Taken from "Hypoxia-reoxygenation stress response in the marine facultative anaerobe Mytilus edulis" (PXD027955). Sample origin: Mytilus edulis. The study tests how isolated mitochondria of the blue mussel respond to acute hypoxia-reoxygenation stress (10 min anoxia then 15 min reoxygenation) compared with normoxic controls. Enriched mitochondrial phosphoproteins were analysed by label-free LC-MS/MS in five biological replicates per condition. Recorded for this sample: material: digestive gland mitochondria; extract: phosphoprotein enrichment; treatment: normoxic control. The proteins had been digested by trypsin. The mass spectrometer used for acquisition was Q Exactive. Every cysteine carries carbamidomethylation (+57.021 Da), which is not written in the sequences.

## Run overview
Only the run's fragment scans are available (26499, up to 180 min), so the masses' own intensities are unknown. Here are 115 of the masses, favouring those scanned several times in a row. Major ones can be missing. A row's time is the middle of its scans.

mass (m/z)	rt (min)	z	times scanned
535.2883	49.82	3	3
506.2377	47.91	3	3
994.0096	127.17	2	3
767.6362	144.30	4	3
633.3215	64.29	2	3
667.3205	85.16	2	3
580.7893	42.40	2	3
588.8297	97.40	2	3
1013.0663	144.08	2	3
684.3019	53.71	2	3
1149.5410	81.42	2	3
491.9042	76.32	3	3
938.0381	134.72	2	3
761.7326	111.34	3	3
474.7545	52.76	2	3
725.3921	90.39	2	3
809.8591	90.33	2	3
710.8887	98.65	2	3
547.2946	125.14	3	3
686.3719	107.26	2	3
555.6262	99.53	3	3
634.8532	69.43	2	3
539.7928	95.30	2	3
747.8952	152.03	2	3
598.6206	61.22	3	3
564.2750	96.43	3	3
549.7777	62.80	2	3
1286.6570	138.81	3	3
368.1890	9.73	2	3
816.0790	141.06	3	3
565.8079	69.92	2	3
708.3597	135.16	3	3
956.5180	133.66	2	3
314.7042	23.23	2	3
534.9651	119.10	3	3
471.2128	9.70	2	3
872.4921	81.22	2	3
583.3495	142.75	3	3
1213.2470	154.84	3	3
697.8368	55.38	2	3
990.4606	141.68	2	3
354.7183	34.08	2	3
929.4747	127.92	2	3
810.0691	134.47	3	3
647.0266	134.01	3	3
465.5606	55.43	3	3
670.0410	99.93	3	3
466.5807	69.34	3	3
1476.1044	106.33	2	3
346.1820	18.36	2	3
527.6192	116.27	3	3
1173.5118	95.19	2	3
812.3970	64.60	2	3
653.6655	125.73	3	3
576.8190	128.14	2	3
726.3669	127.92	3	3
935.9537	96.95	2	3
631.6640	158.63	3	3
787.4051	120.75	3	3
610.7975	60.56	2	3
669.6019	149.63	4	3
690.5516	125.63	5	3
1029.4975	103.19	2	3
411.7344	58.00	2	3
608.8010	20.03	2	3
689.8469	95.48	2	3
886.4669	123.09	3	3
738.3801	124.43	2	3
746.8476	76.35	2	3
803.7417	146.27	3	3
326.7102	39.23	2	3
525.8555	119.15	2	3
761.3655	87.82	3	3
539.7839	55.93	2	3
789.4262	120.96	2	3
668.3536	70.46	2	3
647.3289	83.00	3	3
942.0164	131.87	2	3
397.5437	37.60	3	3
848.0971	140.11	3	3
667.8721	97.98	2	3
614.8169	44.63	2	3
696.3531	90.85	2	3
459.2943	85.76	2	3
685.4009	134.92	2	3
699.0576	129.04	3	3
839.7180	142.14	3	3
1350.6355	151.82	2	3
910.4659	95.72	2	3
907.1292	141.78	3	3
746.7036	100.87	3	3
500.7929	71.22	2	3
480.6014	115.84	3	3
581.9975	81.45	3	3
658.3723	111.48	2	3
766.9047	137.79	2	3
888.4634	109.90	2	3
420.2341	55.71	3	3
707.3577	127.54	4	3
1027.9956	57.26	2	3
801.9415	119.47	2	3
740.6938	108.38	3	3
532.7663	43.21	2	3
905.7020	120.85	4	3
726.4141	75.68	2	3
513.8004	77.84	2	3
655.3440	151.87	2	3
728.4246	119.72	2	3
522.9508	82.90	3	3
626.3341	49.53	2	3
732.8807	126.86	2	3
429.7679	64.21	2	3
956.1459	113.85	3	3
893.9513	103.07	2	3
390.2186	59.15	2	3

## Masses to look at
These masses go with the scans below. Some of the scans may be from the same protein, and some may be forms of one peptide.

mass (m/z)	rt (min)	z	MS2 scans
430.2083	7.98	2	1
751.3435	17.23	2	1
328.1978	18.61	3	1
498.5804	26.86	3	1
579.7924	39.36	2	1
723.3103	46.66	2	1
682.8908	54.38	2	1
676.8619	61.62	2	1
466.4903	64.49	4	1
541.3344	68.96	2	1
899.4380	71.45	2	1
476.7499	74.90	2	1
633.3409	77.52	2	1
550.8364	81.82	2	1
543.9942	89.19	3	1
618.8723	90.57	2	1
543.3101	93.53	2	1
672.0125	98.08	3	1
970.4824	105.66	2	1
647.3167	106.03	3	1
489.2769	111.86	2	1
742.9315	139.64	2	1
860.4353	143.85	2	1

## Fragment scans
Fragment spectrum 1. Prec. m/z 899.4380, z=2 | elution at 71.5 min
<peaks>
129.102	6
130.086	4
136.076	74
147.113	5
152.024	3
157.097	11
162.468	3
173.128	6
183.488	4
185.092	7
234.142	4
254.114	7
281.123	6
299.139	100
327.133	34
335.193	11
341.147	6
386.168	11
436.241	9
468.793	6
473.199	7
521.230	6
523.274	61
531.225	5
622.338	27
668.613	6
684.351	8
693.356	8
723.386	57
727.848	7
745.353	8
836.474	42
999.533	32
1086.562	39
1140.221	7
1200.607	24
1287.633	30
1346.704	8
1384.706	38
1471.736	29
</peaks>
Interpretation: YYSPSNSYITVSTSTK
Assignment confidence: fairly confident
Peak assignments:
129.102  y1-H2O
130.086  y1-NH3
136.076  immonium Y
147.113  y1
157.097  SP-CO internal
185.092  SP internal
299.139  a2
327.133  b2
335.193  y3
386.168  a3
436.241  y4
523.274  y5
622.338  y6
684.351  y13-NH3^2
723.386  y7
727.848  y14-NH3^2
836.474  y8
999.533  y9
1086.562  y10
1200.607  y11
1287.633  y12
1384.706  y13
1471.736  y14

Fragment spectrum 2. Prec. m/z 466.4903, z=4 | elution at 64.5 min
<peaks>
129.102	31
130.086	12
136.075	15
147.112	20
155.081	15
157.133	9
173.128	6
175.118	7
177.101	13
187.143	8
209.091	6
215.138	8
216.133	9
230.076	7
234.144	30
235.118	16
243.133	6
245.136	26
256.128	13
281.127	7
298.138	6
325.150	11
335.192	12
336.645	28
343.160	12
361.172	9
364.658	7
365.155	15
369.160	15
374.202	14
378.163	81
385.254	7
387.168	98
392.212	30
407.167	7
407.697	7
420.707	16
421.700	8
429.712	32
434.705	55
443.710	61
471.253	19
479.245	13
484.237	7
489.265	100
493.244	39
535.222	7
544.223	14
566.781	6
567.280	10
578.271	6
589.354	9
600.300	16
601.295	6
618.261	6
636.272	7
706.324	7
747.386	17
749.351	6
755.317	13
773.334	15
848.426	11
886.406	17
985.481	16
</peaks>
Interpretation: HPGDHQTIVFLEPGTSK
Assignment confidence: confident
Peak assignments:
129.102  y1-H2O
130.086  y1-NH3
147.112  y1
155.081  PG internal
187.143  TI-CO internal
215.138  TI internal
216.133  y2-H2O
234.144  y2
235.118  b2
243.133  LE internal
245.136  y5^2
256.128  PGT internal
335.192  y3
336.645  b6^2
343.160  PGTS internal
374.202  y4-H2O
378.163  b7-H2O^2
387.168  b7^2
392.212  y4
407.167  b4
434.705  b8-H2O^2
443.710  b8^2
471.253  y5-H2O
484.237  b9-H2O^2
489.265  y5
493.244  b9^2
535.222  PGDHQ internal
544.223  b5
566.781  b10^2
600.300  y6-H2O
636.272  PGDHQT internal
755.317  b7-H2O
773.334  b7
886.406  b8
985.481  b9

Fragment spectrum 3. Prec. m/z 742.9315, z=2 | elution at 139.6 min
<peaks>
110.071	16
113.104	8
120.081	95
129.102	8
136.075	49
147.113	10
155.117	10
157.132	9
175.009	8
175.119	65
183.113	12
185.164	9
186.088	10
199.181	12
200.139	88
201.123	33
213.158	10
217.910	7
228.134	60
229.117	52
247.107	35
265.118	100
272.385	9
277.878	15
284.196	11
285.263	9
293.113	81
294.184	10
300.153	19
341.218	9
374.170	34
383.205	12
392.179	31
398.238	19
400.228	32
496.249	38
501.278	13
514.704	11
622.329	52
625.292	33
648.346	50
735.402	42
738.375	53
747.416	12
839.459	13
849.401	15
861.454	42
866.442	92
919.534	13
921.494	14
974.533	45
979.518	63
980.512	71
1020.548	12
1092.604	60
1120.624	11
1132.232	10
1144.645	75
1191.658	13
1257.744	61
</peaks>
Interpretation: NIIGLLNVFTPQR
Assignment confidence: confident
Peak assignments:
120.081  immonium F
175.119  y1
200.139  a2
228.134  b2
284.196  IIG internal
341.218  b3
383.205  y3-NH3
398.238  b4
400.228  y3
501.278  y4
648.346  y5
747.416  y6
861.454  y7
974.533  y8
1144.645  y10
1257.744  y11
Likely also present: EYVLLQLEASYR [z=2] - b2 293.113, b3 392.179, y4 496.249, y5 625.292, y6 738.375, y8 979.518, y9 1092.604

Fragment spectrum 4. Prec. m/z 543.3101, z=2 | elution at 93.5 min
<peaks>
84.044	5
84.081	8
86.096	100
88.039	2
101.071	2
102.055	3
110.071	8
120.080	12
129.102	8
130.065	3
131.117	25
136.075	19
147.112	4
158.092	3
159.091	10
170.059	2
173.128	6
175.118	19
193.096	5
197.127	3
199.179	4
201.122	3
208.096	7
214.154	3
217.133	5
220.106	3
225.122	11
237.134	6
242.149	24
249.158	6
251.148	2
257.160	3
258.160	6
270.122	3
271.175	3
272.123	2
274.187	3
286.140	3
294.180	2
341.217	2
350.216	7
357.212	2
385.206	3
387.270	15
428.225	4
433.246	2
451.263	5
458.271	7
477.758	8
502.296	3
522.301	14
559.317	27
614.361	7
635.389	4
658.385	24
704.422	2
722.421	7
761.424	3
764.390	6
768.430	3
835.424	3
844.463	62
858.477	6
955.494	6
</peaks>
Interpretation: LQWVGDIVR
Assignment confidence: confident
Peak assignments:
84.044  immonium Q-NH3
86.096  immonium L/I
88.039  immonium D
101.071  immonium Q
158.092  y1-NH3
159.091  immonium W
175.118  y1
214.154  a2
225.122  b2-NH3
242.149  b2
257.160  y2-NH3
272.123  VGD internal
274.187  y2
286.140  GDI internal
385.206  VGDI internal
387.270  y3
428.225  b3
477.758  y8-H2O^2
502.296  y4
559.317  y5
658.385  y6
844.463  y7
955.494  y8-NH3

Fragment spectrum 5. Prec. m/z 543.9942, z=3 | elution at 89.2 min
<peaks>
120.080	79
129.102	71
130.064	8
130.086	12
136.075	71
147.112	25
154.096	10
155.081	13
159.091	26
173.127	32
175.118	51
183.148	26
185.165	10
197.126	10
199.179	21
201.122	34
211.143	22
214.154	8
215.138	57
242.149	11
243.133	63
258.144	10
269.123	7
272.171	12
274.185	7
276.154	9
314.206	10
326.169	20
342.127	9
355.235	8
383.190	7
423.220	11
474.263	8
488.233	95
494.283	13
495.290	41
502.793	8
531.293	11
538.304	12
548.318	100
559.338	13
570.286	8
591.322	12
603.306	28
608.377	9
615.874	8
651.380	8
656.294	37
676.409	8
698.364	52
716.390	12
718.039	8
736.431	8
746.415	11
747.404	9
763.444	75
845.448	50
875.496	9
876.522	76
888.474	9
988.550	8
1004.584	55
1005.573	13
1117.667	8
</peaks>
Interpretation: QASLLIQLSKPIYR
Assignment confidence: confident
Peak assignments:
136.075  immonium Y
175.118  y1
269.123  b3-H2O
314.206  SLL internal
383.190  b4-NH3
494.283  y8-NH3^2
495.290  b5-H2O
502.793  y8^2
531.293  y4-NH3
548.318  y4
559.338  y9^2
608.377  b6-H2O
615.874  y10^2
676.409  y5
736.431  b7-H2O
746.415  y6-NH3
763.444  y6
876.522  y7
1004.584  y8
1117.667  y9

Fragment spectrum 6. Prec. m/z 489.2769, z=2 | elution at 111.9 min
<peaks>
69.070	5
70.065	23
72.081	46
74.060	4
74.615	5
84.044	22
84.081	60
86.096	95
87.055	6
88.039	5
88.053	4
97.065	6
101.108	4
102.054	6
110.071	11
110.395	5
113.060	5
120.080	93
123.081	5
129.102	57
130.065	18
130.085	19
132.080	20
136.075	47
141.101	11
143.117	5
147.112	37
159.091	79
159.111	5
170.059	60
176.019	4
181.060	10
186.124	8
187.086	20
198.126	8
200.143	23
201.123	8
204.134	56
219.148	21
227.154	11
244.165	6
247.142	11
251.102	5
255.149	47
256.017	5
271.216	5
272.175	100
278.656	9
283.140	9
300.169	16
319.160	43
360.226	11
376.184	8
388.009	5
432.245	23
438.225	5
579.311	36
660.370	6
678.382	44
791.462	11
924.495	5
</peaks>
Interpretation: WIVFLDGK
Assignment confidence: confident
Peak assignments:
72.081  immonium V
84.081  immonium K-NH3
86.096  immonium L/I
88.039  immonium D
101.108  immonium K
120.080  immonium F
129.102  y1-H2O
130.085  y1-NH3
147.112  y1
159.091  immonium W
186.124  y2-H2O
204.134  y2
219.148  VF-CO internal
247.142  VF internal
272.175  a2
300.169  b2
319.160  y3
360.226  IVF internal
376.184  FLD internal
432.245  y4
579.311  y5
660.370  y6-H2O
678.382  y6
791.462  y7

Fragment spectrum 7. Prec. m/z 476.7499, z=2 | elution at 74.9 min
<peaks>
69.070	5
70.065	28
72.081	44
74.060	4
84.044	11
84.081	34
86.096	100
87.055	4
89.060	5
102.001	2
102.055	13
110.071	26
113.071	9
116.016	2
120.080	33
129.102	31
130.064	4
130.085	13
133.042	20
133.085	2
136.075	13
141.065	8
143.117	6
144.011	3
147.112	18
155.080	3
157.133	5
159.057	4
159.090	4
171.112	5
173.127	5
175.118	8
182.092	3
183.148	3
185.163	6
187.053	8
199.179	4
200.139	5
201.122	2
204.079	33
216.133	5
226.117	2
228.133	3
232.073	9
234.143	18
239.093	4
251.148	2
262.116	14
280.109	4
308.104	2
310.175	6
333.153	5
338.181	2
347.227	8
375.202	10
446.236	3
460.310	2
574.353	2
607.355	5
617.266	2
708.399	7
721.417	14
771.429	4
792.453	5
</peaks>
Interpretation: CAFNLLSK
Assignment confidence: confident
Peak assignments:
84.081  immonium K-NH3
86.096  immonium L/I
87.055  immonium N
120.080  immonium F
129.102  y1-H2O
130.085  y1-NH3
133.042  a1
147.112  y1
173.127  LS-CO internal
200.139  NL-CO internal
201.122  LS internal
204.079  a2
216.133  y2-H2O
228.133  NL internal
232.073  b2
234.143  y2
262.116  FN internal
333.153  AFN internal
347.227  y3
375.202  FNL internal
446.236  AFNL internal
460.310  y4
574.353  y5
721.417  y6
792.453  y7

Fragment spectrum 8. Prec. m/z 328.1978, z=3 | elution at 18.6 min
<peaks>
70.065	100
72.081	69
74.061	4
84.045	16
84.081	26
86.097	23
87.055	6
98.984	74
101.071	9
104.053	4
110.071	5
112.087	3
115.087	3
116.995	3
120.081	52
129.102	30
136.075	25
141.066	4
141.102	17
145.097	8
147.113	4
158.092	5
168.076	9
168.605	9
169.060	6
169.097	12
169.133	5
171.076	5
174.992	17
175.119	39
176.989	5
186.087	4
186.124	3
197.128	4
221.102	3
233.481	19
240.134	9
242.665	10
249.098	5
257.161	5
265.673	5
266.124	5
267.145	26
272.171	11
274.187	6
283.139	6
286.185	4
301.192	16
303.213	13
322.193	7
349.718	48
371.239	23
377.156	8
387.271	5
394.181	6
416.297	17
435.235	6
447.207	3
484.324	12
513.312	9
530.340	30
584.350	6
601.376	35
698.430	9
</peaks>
Interpretation: QGVPANLKR
Assignment confidence: confident
Peak assignments:
70.065  immonium P
72.081  immonium V
84.045  immonium Q-NH3
84.081  immonium K-NH3
86.097  immonium L/I
87.055  immonium N
101.071  a1
112.087  immonium R-NH3
141.102  PA-CO internal
158.092  a2
168.076  b2-H2O
169.060  b2-NH3
169.097  PA internal
169.133  VP-CO internal
175.119  y1
186.087  b2
197.128  VP internal
233.481  y6^3
257.161  a3
265.673  y4^2
267.145  b3-H2O
283.139  PAN internal
286.185  y2-NH3
301.192  y5^2
303.213  y2
322.193  precursor-H2O^3
349.718  y6^2
416.297  y3
435.235  b5-H2O
513.312  y4-NH3
530.340  y4
584.350  y5-NH3
601.376  y5
698.430  y6

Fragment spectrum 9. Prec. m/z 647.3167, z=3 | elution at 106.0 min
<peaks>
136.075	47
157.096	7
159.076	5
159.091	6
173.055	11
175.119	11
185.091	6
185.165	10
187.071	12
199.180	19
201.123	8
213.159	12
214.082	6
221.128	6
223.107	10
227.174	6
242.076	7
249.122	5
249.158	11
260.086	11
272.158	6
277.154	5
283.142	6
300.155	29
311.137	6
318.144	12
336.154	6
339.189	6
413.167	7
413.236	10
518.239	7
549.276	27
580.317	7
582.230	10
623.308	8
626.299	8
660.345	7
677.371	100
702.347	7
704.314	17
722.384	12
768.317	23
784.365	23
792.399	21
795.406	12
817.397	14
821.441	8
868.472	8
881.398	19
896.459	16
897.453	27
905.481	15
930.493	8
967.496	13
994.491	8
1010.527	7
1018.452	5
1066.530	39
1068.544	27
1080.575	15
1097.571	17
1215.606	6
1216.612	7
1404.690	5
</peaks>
Interpretation: SPEADPFVSLLSAGHEQR
Assignment confidence: fairly confident
Peak assignments:
157.096  a2
175.119  y1
185.091  b2
626.299  y5
784.365  y7
897.453  y8
1010.527  y9
1097.571  y10

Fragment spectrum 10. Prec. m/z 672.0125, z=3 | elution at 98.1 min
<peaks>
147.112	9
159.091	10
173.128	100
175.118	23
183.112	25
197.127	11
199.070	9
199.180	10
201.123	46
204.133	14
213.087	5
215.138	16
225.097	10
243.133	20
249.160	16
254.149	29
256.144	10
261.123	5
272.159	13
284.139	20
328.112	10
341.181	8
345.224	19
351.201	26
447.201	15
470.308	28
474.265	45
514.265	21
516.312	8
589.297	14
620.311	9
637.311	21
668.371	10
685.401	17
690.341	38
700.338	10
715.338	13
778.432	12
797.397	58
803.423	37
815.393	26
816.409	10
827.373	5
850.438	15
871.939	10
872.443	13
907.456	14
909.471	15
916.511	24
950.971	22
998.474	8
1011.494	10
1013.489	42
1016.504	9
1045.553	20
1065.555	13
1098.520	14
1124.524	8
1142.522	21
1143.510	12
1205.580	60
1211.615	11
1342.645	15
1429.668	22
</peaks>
Interpretation: LSALSLSHCELLTDEGIR
Assignment confidence: confident
Peak assignments:
173.128  a2
175.118  y1
183.112  b2-H2O
197.127  LT-H2O internal
201.123  b2
215.138  LT internal
225.097  SH internal
243.133  EL internal
254.149  b3-H2O
272.159  b3
345.224  y3
474.265  y4
589.297  y5
690.341  y6
715.338  y12^2
803.423  y7
815.393  y14^2
871.939  y15^2
872.443  y15^2 M+1
907.456  y16^2
916.511  y8
950.971  y17^2
1045.553  y9
1098.520  b10
1205.580  y10
1211.615  b11
1342.645  y11
1429.668  y12
Likely also present: SLESEPWYFGK [z=2] - y1 147.112, y2 204.133, y3 351.201, y4 514.265, y5 700.338, y6 797.397

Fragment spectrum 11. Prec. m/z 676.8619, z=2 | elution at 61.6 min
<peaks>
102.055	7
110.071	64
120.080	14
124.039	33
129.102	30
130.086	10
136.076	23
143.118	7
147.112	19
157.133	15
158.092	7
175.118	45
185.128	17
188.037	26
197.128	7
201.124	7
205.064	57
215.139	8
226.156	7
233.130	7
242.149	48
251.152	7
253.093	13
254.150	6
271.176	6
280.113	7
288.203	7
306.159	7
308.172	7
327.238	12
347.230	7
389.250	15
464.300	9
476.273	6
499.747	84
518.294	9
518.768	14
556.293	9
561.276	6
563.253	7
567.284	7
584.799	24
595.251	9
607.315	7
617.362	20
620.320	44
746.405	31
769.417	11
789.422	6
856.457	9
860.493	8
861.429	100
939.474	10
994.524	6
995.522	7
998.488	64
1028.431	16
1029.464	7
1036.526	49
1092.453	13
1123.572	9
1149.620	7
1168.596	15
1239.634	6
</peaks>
Interpretation: IAGLHDEVETIR
Assignment confidence: confident
Peak assignments:
102.055  immonium E
110.071  immonium H
157.133  a2
158.092  y1-NH3
175.118  y1
185.128  b2
197.128  TI-H2O internal
215.139  TI internal
242.149  b3
251.152  LH internal
253.093  HD internal
271.176  y2-NH3
288.203  y2
308.172  GLH internal
389.250  y3
499.747  y8^2
518.294  y4
556.293  y9^2
584.799  y10^2
607.315  b6
617.362  y5
620.320  y11^2
746.405  y6
861.429  y7
998.488  y8
1168.596  y10
1239.634  y11

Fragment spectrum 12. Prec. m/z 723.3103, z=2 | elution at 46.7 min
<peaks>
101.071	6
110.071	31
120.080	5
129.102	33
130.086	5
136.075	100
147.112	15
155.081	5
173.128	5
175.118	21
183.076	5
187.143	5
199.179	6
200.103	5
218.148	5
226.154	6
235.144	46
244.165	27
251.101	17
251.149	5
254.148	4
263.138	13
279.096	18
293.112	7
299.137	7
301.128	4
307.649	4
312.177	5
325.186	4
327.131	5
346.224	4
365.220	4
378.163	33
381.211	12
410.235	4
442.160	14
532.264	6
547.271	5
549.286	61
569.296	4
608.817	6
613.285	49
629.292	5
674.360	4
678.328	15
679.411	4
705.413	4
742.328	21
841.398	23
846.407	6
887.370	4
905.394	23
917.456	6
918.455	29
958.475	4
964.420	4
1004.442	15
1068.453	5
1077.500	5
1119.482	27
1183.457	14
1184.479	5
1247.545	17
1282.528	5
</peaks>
Interpretation: VYDYYEPGM(ox)HR
Assignment confidence: confident
Peak assignments:
110.071  immonium H
136.075  immonium Y
155.081  PG internal
175.118  y1
235.144  a2
251.101  YD-CO internal
263.138  b2
279.096  YD internal
293.112  YE internal
299.137  YY-CO internal
312.177  y2
327.131  YY internal
378.163  b3
442.160  YDY internal
549.286  y5-CH4SO
613.285  y5
678.328  y6-CH4SO
742.328  y6
841.398  y7-CH4SO
905.394  y7
1068.453  y8
1119.482  y9-CH4SO

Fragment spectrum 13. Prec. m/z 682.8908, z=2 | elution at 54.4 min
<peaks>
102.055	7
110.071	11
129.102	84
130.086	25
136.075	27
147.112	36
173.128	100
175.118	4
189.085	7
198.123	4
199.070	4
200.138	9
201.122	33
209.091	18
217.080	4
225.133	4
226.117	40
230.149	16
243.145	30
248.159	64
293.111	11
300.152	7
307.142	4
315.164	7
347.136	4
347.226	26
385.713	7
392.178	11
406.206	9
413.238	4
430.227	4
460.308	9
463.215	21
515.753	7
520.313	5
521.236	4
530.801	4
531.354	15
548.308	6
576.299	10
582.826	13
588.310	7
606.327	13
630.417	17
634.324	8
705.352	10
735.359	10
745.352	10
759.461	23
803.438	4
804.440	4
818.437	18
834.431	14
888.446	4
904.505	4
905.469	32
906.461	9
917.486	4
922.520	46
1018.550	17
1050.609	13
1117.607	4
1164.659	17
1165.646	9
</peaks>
Interpretation: SINKYEVAIVTK
Assignment confidence: confident
Peak assignments:
102.055  immonium E
129.102  y1-H2O
130.086  y1-NH3
136.075  immonium Y
147.112  y1
173.128  a2
201.122  b2
230.149  y2-H2O
243.145  NK internal
248.159  y2
293.111  YE internal
300.152  EVA internal
315.164  b3
347.226  y3
392.178  YEV internal
406.206  NKY internal
413.238  EVAI internal
460.308  y4
463.215  YEVA internal
531.354  y5
582.826  y10^2
588.310  b5-H2O
606.327  b5
630.417  y6
735.359  b6
759.461  y7
834.431  b7
888.446  b8-NH3
904.505  y8-H2O
905.469  b8
922.520  y8
1018.550  b9
1050.609  y9
1117.607  b10
1164.659  y10

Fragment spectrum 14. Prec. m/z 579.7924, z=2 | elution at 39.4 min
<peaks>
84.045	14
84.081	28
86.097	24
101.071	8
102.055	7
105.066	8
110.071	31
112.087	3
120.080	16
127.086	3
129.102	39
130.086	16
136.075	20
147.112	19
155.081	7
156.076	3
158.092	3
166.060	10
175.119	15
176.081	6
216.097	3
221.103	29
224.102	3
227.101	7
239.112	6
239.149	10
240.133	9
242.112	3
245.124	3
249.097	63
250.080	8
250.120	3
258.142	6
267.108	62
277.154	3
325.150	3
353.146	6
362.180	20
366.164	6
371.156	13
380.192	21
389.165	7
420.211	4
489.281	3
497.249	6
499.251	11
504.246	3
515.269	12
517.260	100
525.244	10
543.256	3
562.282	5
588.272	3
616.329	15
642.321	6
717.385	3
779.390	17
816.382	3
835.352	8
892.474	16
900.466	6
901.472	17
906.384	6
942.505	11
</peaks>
Interpretation: EHLYVPGSEK
Assignment confidence: confident
Peak assignments:
84.045  immonium E-H2O
84.081  immonium K-NH3
86.097  immonium L/I
102.055  a1
110.071  immonium H
127.086  PG-CO internal
129.102  y1-H2O
130.086  y1-NH3
136.075  immonium Y
147.112  y1
155.081  PG internal
224.102  PGS-H2O internal
239.112  a2
242.112  PGS internal
249.097  b2-H2O
258.142  y2-H2O
267.108  b2
277.154  LY internal
362.180  b3-H2O
371.156  PGSE internal
380.192  b3
420.211  y4
499.251  y5-H2O
515.269  y9^2
517.260  y5
525.244  b4-H2O
543.256  b4
616.329  y6
642.321  b5
779.390  y7
892.474  y8

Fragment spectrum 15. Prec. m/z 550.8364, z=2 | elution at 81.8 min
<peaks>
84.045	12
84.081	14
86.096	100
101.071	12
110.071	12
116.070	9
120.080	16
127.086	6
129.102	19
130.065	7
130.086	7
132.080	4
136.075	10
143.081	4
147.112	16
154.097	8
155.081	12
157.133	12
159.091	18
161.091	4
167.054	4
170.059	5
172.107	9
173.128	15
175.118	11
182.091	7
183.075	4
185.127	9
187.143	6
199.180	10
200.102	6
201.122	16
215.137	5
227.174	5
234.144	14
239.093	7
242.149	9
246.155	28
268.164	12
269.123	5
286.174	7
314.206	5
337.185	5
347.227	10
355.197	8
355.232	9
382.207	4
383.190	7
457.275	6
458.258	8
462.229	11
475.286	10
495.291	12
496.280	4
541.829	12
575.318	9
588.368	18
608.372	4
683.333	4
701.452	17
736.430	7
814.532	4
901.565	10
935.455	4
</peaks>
Relative to scan 5, the neutral mass is about 529.30 Da lighter. Moved by the same mass: scan 5's y5 to 147.112 (y1 here), y6 to 234.144 (y2 here), y7 to 347.227 (y3 here), y8 to 475.286 (y4 here), y9 to 588.368 (y5 here).
Interpretation: QASLLIQLSK
Assignment confidence: confident
Peak assignments:
84.045  immonium Q-NH3
84.081  immonium K-NH3
86.096  immonium L/I
101.071  a1
129.102  y1-H2O
130.086  y1-NH3
147.112  y1
172.107  a2
173.128  SL-CO internal
182.091  b2-H2O
183.075  b2-NH3
199.180  LL-CO internal
200.102  b2
201.122  SL internal
227.174  LL internal
234.144  y2
242.149  IQ internal
269.123  b3-H2O
286.174  y5-NH3^2
314.206  SLL internal
347.227  y3
355.232  LIQ internal
382.207  b4-H2O
383.190  b4-NH3
457.275  y4-H2O
458.258  y4-NH3
475.286  y4
495.291  b5-H2O
496.280  b5-NH3
541.829  precursor-H2O^2
588.368  y5
608.372  b6-H2O
701.452  y6
736.430  b7-H2O
814.532  y7
901.565  y8

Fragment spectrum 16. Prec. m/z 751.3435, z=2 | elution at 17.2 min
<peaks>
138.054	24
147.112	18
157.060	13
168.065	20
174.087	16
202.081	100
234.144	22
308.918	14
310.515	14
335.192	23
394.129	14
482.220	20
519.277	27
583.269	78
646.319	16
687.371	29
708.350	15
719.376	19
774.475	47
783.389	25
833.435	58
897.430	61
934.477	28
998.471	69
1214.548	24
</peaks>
Interpretation: NSSSQTNSITM(ox)TSK
Assignment confidence: confident
Peak assignments:
147.112  y1
174.087  a2
202.081  b2
234.144  y2
335.192  y3
482.220  y4
519.277  y5-CH4SO
583.269  y5
783.389  y7
833.435  y8-CH4SO
897.430  y8
934.477  y9-CH4SO
998.471  y9

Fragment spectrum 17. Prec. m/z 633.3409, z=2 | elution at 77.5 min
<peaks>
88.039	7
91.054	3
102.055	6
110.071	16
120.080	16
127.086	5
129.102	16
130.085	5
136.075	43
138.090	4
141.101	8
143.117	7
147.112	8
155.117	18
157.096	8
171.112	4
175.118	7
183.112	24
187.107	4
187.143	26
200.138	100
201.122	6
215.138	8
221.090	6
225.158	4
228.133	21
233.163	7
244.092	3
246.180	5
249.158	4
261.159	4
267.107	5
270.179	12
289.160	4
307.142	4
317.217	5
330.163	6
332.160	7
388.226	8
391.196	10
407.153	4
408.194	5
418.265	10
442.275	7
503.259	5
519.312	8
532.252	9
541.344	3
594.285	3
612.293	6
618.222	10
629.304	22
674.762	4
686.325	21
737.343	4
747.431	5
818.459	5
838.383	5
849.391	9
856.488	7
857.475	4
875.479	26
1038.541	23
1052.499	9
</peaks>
Interpretation: NLYGADLTTAVK
Assignment confidence: confident
Peak assignments:
88.039  immonium D
129.102  y1-H2O
130.085  y1-NH3
136.075  immonium Y
143.117  AV-CO internal
147.112  y1
171.112  AV internal
187.143  LT-CO internal
200.138  a2
215.138  LT internal
221.090  YG internal
228.133  b2
244.092  GAD internal
246.180  y2
317.217  y3
330.163  DLT internal
391.196  b3
407.153  YGAD internal
418.265  y4
519.312  y5
818.459  y8
857.475  y9-H2O
875.479  y9
1038.541  y10

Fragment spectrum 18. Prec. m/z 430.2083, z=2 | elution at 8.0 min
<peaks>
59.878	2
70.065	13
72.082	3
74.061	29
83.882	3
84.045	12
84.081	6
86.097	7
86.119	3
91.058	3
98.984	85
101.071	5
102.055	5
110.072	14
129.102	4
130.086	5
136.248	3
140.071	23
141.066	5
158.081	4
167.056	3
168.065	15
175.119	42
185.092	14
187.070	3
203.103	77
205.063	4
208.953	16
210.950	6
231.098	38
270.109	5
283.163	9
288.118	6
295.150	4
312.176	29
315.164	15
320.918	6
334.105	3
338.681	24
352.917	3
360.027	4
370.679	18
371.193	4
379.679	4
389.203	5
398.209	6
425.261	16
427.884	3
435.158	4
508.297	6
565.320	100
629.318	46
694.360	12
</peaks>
Interpretation: TEGM(ox)IHR
Assignment confidence: confident
Peak assignments:
74.061  a1
84.045  immonium E-H2O
86.097  immonium L/I
102.055  immonium E
110.072  immonium H
175.119  y1
187.070  EG internal
203.103  a2
205.063  GM(ox) internal
231.098  b2
270.109  b3-H2O
283.163  y5-CH4SO^2
288.118  b3
295.150  y2-NH3
312.176  y2
315.164  y5^2
334.105  EGM(ox) internal
370.679  y6-H2O^2
379.679  y6^2
398.209  precursor-CH4SO^2
425.261  y3
435.158  b4
508.297  y4-CH4SO
565.320  y5-CH4SO
629.318  y5
694.360  y6-CH4SO

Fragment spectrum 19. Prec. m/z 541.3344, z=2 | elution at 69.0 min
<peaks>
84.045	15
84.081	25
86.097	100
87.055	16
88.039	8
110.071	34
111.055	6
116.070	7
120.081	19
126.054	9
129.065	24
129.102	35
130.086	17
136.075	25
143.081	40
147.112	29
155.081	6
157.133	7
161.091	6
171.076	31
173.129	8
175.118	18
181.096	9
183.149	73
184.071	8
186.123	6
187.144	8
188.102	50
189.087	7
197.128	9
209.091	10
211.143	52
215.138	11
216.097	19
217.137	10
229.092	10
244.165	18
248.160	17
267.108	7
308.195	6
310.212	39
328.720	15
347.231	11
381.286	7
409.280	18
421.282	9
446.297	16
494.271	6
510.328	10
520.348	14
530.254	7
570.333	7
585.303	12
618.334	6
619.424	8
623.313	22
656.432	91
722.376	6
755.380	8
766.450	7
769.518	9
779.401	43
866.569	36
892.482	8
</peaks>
Interpretation: NTPLPIVVTK
Assignment confidence: confident
Peak assignments:
84.081  immonium K-NH3
86.097  immonium L/I
87.055  a1
129.102  y1-H2O
130.086  y1-NH3
147.112  y1
188.102  a2
216.097  b2
248.160  y2
308.195  PLP internal
310.212  PIV internal
328.720  y6^2
347.231  y3
409.280  PIVV internal
421.282  PLPI internal
446.297  y4
510.328  PIVVT internal
520.348  PLPIV internal
656.432  y6
769.518  y7
866.569  y8

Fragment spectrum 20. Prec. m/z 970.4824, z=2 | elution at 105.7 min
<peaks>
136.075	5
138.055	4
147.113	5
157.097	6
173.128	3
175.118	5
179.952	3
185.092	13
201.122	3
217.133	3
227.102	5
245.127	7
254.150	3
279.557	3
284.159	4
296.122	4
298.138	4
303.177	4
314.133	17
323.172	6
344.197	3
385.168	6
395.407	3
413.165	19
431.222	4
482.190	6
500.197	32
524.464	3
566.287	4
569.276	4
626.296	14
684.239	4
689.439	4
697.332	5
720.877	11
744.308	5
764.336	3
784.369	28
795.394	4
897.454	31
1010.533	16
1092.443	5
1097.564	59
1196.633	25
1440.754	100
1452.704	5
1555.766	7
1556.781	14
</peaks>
The same neutral mass as scan 9, in a different charge state and at about the same time. Recurring here: that scan's b2, y1, y5, y7, y8, y9 and y10.
Interpretation: SPEADPFVSLLSAGHEQR
Assignment confidence: confident
Peak assignments:
157.097  a2
173.128  SL-CO internal
175.118  y1
185.092  b2
201.122  SL internal
217.133  PF-CO internal
227.102  PE internal
245.127  PF internal
296.122  b3-H2O
298.138  PEA internal
303.177  y2
314.133  b3
344.197  PFV internal
385.168  b4
413.165  PEAD internal
482.190  b5-H2O
500.197  b5
569.276  y4
626.296  y5
697.332  y6
720.877  y13^2
744.308  b7
784.369  y7
897.454  y8
1010.533  y9
1097.564  y10
1196.633  y11
1440.754  y13
1555.766  y14
1556.781  y14 M+1

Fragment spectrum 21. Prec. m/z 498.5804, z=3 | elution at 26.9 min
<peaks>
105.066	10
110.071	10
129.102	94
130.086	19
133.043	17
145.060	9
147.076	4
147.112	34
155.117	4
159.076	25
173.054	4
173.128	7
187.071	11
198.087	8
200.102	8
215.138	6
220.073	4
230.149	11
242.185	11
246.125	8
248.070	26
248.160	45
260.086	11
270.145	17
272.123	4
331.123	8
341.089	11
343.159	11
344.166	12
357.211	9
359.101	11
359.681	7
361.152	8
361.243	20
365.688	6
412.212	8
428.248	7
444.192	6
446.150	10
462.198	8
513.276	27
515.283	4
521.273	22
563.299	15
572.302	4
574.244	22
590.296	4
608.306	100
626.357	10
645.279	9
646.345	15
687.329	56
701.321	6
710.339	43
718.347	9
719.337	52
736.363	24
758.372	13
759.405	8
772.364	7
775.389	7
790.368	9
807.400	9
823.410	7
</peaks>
Interpretation: LKDASGDAQSCITK
Assignment confidence: confident
Peak assignments:
129.102  y1-H2O
130.086  y1-NH3
133.043  immonium C(cam)
145.060  SG internal
147.112  y1
159.076  AS internal
173.054  GD internal
187.071  DA internal
200.102  AQ internal
215.138  IT internal
220.073  SC-CO internal
230.149  y2-H2O
242.185  b2
248.070  SC internal
248.160  y2
260.086  SGD internal
331.123  DASG internal
344.166  b7^2
357.211  b3
359.681  y6-H2O^2
361.152  SCI internal
361.243  y3
428.248  b4
462.198  SCIT internal
515.283  b5
521.273  y4
572.302  b6
590.296  y5-H2O
608.306  y5
687.329  b7
718.347  y6-H2O
719.337  y6-NH3
736.363  y6
758.372  b8
790.368  y7-NH3
807.400  y7

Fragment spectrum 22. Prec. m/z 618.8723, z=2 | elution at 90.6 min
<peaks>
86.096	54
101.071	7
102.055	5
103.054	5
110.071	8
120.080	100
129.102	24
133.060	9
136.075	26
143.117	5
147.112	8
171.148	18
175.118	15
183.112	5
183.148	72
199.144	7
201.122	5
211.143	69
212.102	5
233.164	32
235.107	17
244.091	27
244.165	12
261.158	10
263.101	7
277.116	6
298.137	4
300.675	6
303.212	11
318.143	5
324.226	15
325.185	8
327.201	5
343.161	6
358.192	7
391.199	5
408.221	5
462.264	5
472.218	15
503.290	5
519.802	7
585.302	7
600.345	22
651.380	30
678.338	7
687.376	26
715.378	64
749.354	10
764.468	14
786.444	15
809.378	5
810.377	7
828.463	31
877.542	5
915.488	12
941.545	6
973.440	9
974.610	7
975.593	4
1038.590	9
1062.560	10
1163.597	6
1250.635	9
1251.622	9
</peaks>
Interpretation: VVPILPNLM(ox)PK
Assignment confidence: confident
Peak assignments:
86.096  immonium L/I
129.102  y1-H2O
147.112  y1
171.148  a2
199.144  b2
244.165  y2
324.226  PIL internal
325.185  LPN internal
327.201  y3-CH4SO
358.192  y6^2
391.199  y3
472.218  PNLM(ox) internal
519.802  y9^2
651.380  y6-CH4SO
715.378  y6
764.468  y7-CH4SO
828.463  y7
877.542  y8-CH4SO
941.545  y8
1038.590  y9

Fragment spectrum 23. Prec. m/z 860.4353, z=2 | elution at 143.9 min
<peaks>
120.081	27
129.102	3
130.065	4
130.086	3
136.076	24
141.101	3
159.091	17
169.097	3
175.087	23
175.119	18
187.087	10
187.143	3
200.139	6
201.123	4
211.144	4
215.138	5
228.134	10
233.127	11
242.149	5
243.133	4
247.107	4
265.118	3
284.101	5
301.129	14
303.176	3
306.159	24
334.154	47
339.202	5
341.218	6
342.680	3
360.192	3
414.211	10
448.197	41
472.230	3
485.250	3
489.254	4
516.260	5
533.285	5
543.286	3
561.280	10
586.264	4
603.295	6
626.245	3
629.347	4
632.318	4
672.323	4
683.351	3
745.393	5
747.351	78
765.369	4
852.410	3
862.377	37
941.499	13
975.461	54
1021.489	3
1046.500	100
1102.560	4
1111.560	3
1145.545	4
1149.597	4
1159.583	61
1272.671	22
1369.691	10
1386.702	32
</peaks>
Interpretation: FWNLLALDGSNWQR
Assignment confidence: confident
Peak assignments:
120.081  immonium F
159.091  immonium W
175.119  y1
200.139  NL-CO internal
228.134  NL internal
301.129  WN internal
303.176  y2
306.159  a2
334.154  b2
341.218  NLL internal
414.211  WNL internal
448.197  b3
472.230  y3-NH3
489.254  y3
533.285  a4
561.280  b4
603.295  y4
672.323  y5-H2O
745.393  b6
747.351  y6
862.377  y7
975.461  y8
1046.500  y9
1159.583  y10
1272.671  y11
1369.691  y12-NH3
1386.702  y12

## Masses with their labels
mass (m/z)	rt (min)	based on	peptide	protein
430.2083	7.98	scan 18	TEGM(ox)IHR	CD109 (A0A8S3PUP2)
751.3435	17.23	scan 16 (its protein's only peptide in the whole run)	NSSSQTNSITM(ox)TSK	GPR139 (A0A8S3V6C1) (rests on one peptide)
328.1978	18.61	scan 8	QGVPANLKR	CD109 (A0A8S3PUP2)
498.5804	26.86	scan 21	LKDASGDAQSCITK	CD109 (A0A8S3PUP2)
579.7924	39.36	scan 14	EHLYVPGSEK	CD109 (A0A8S3PUP2)
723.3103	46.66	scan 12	VYDYYEPGM(ox)HR	CD109 (A0A8S3PUP2)
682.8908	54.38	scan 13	SINKYEVAIVTK	Proteasome subunit beta (A0A8S3RB77)
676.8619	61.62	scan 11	IAGLHDEVETIR	Beta-chimaerin (A0A8S3R277)
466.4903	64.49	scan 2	HPGDHQTIVFLEPGTSK	CD109 (A0A8S3PUP2)
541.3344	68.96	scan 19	NTPLPIVVTK	Beta-chimaerin (A0A8S3R277)
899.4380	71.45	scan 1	YYSPSNSYITVSTSTK	CD109 (A0A8S3PUP2)
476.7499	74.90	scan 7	CAFNLLSK	EPS8 (A0A8S3PSI6)
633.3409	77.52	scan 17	NLYGADLTTAVK	Beta-chimaerin (A0A8S3R277)
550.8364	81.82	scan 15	QASLLIQLSK	CD109 (A0A8S3PUP2)
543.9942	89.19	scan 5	QASLLIQLSKPIYR	CD109 (A0A8S3PUP2)
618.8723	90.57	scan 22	VVPILPNLM(ox)PK	CD109 (A0A8S3PUP2)
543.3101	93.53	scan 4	LQWVGDIVR	CD109 (A0A8S3PUP2)
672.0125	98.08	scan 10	LSALSLSHCELLTDEGIR	FBXL2_20 (A0A8S3R368)
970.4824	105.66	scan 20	SPEADPFVSLLSAGHEQR	Beta-chimaerin (A0A8S3R277)
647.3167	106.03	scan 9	SPEADPFVSLLSAGHEQR	Beta-chimaerin (A0A8S3R277)
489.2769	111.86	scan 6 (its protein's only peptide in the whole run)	WIVFLDGK	Uncharacterized protein (A0A8S3ULA6) (rests on one peptide)
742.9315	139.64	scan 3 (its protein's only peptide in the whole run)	NIIGLLNVFTPQR	Stress-activated protein kinase JNK (A0A8S3THX6) (rests on one peptide)
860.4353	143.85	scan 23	FWNLLALDGSNWQR	FBXL2_20 (A0A8S3R368)

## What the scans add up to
- Scans 1, 2, 4, 5, 8, 12, 14, 15, 18, 21 and 22: 11 peptides of CD109 (MEDL_2887, A0A8S3PUP2). These scans cover residues 164-177, 186-196, 382-390, 480-495, 707-713, 843-859, 938-947, 1130-1143, 1439-1447 and 1490-1500 of its 1558 residues.
- Scans 9, 11, 17, 19 and 20: 4 peptides of Beta-chimaerin (MEDL_15846, A0A8S3R277). These scans cover residues 287-298, 301-310, 328-339 and 454-471 of its 502 residues.
- Scans 10 and 23: 2 peptides of FBXL2_20 (MEDL_15824, A0A8S3R368). These scans cover residues 59-72 and 310-327 of its 419 residues.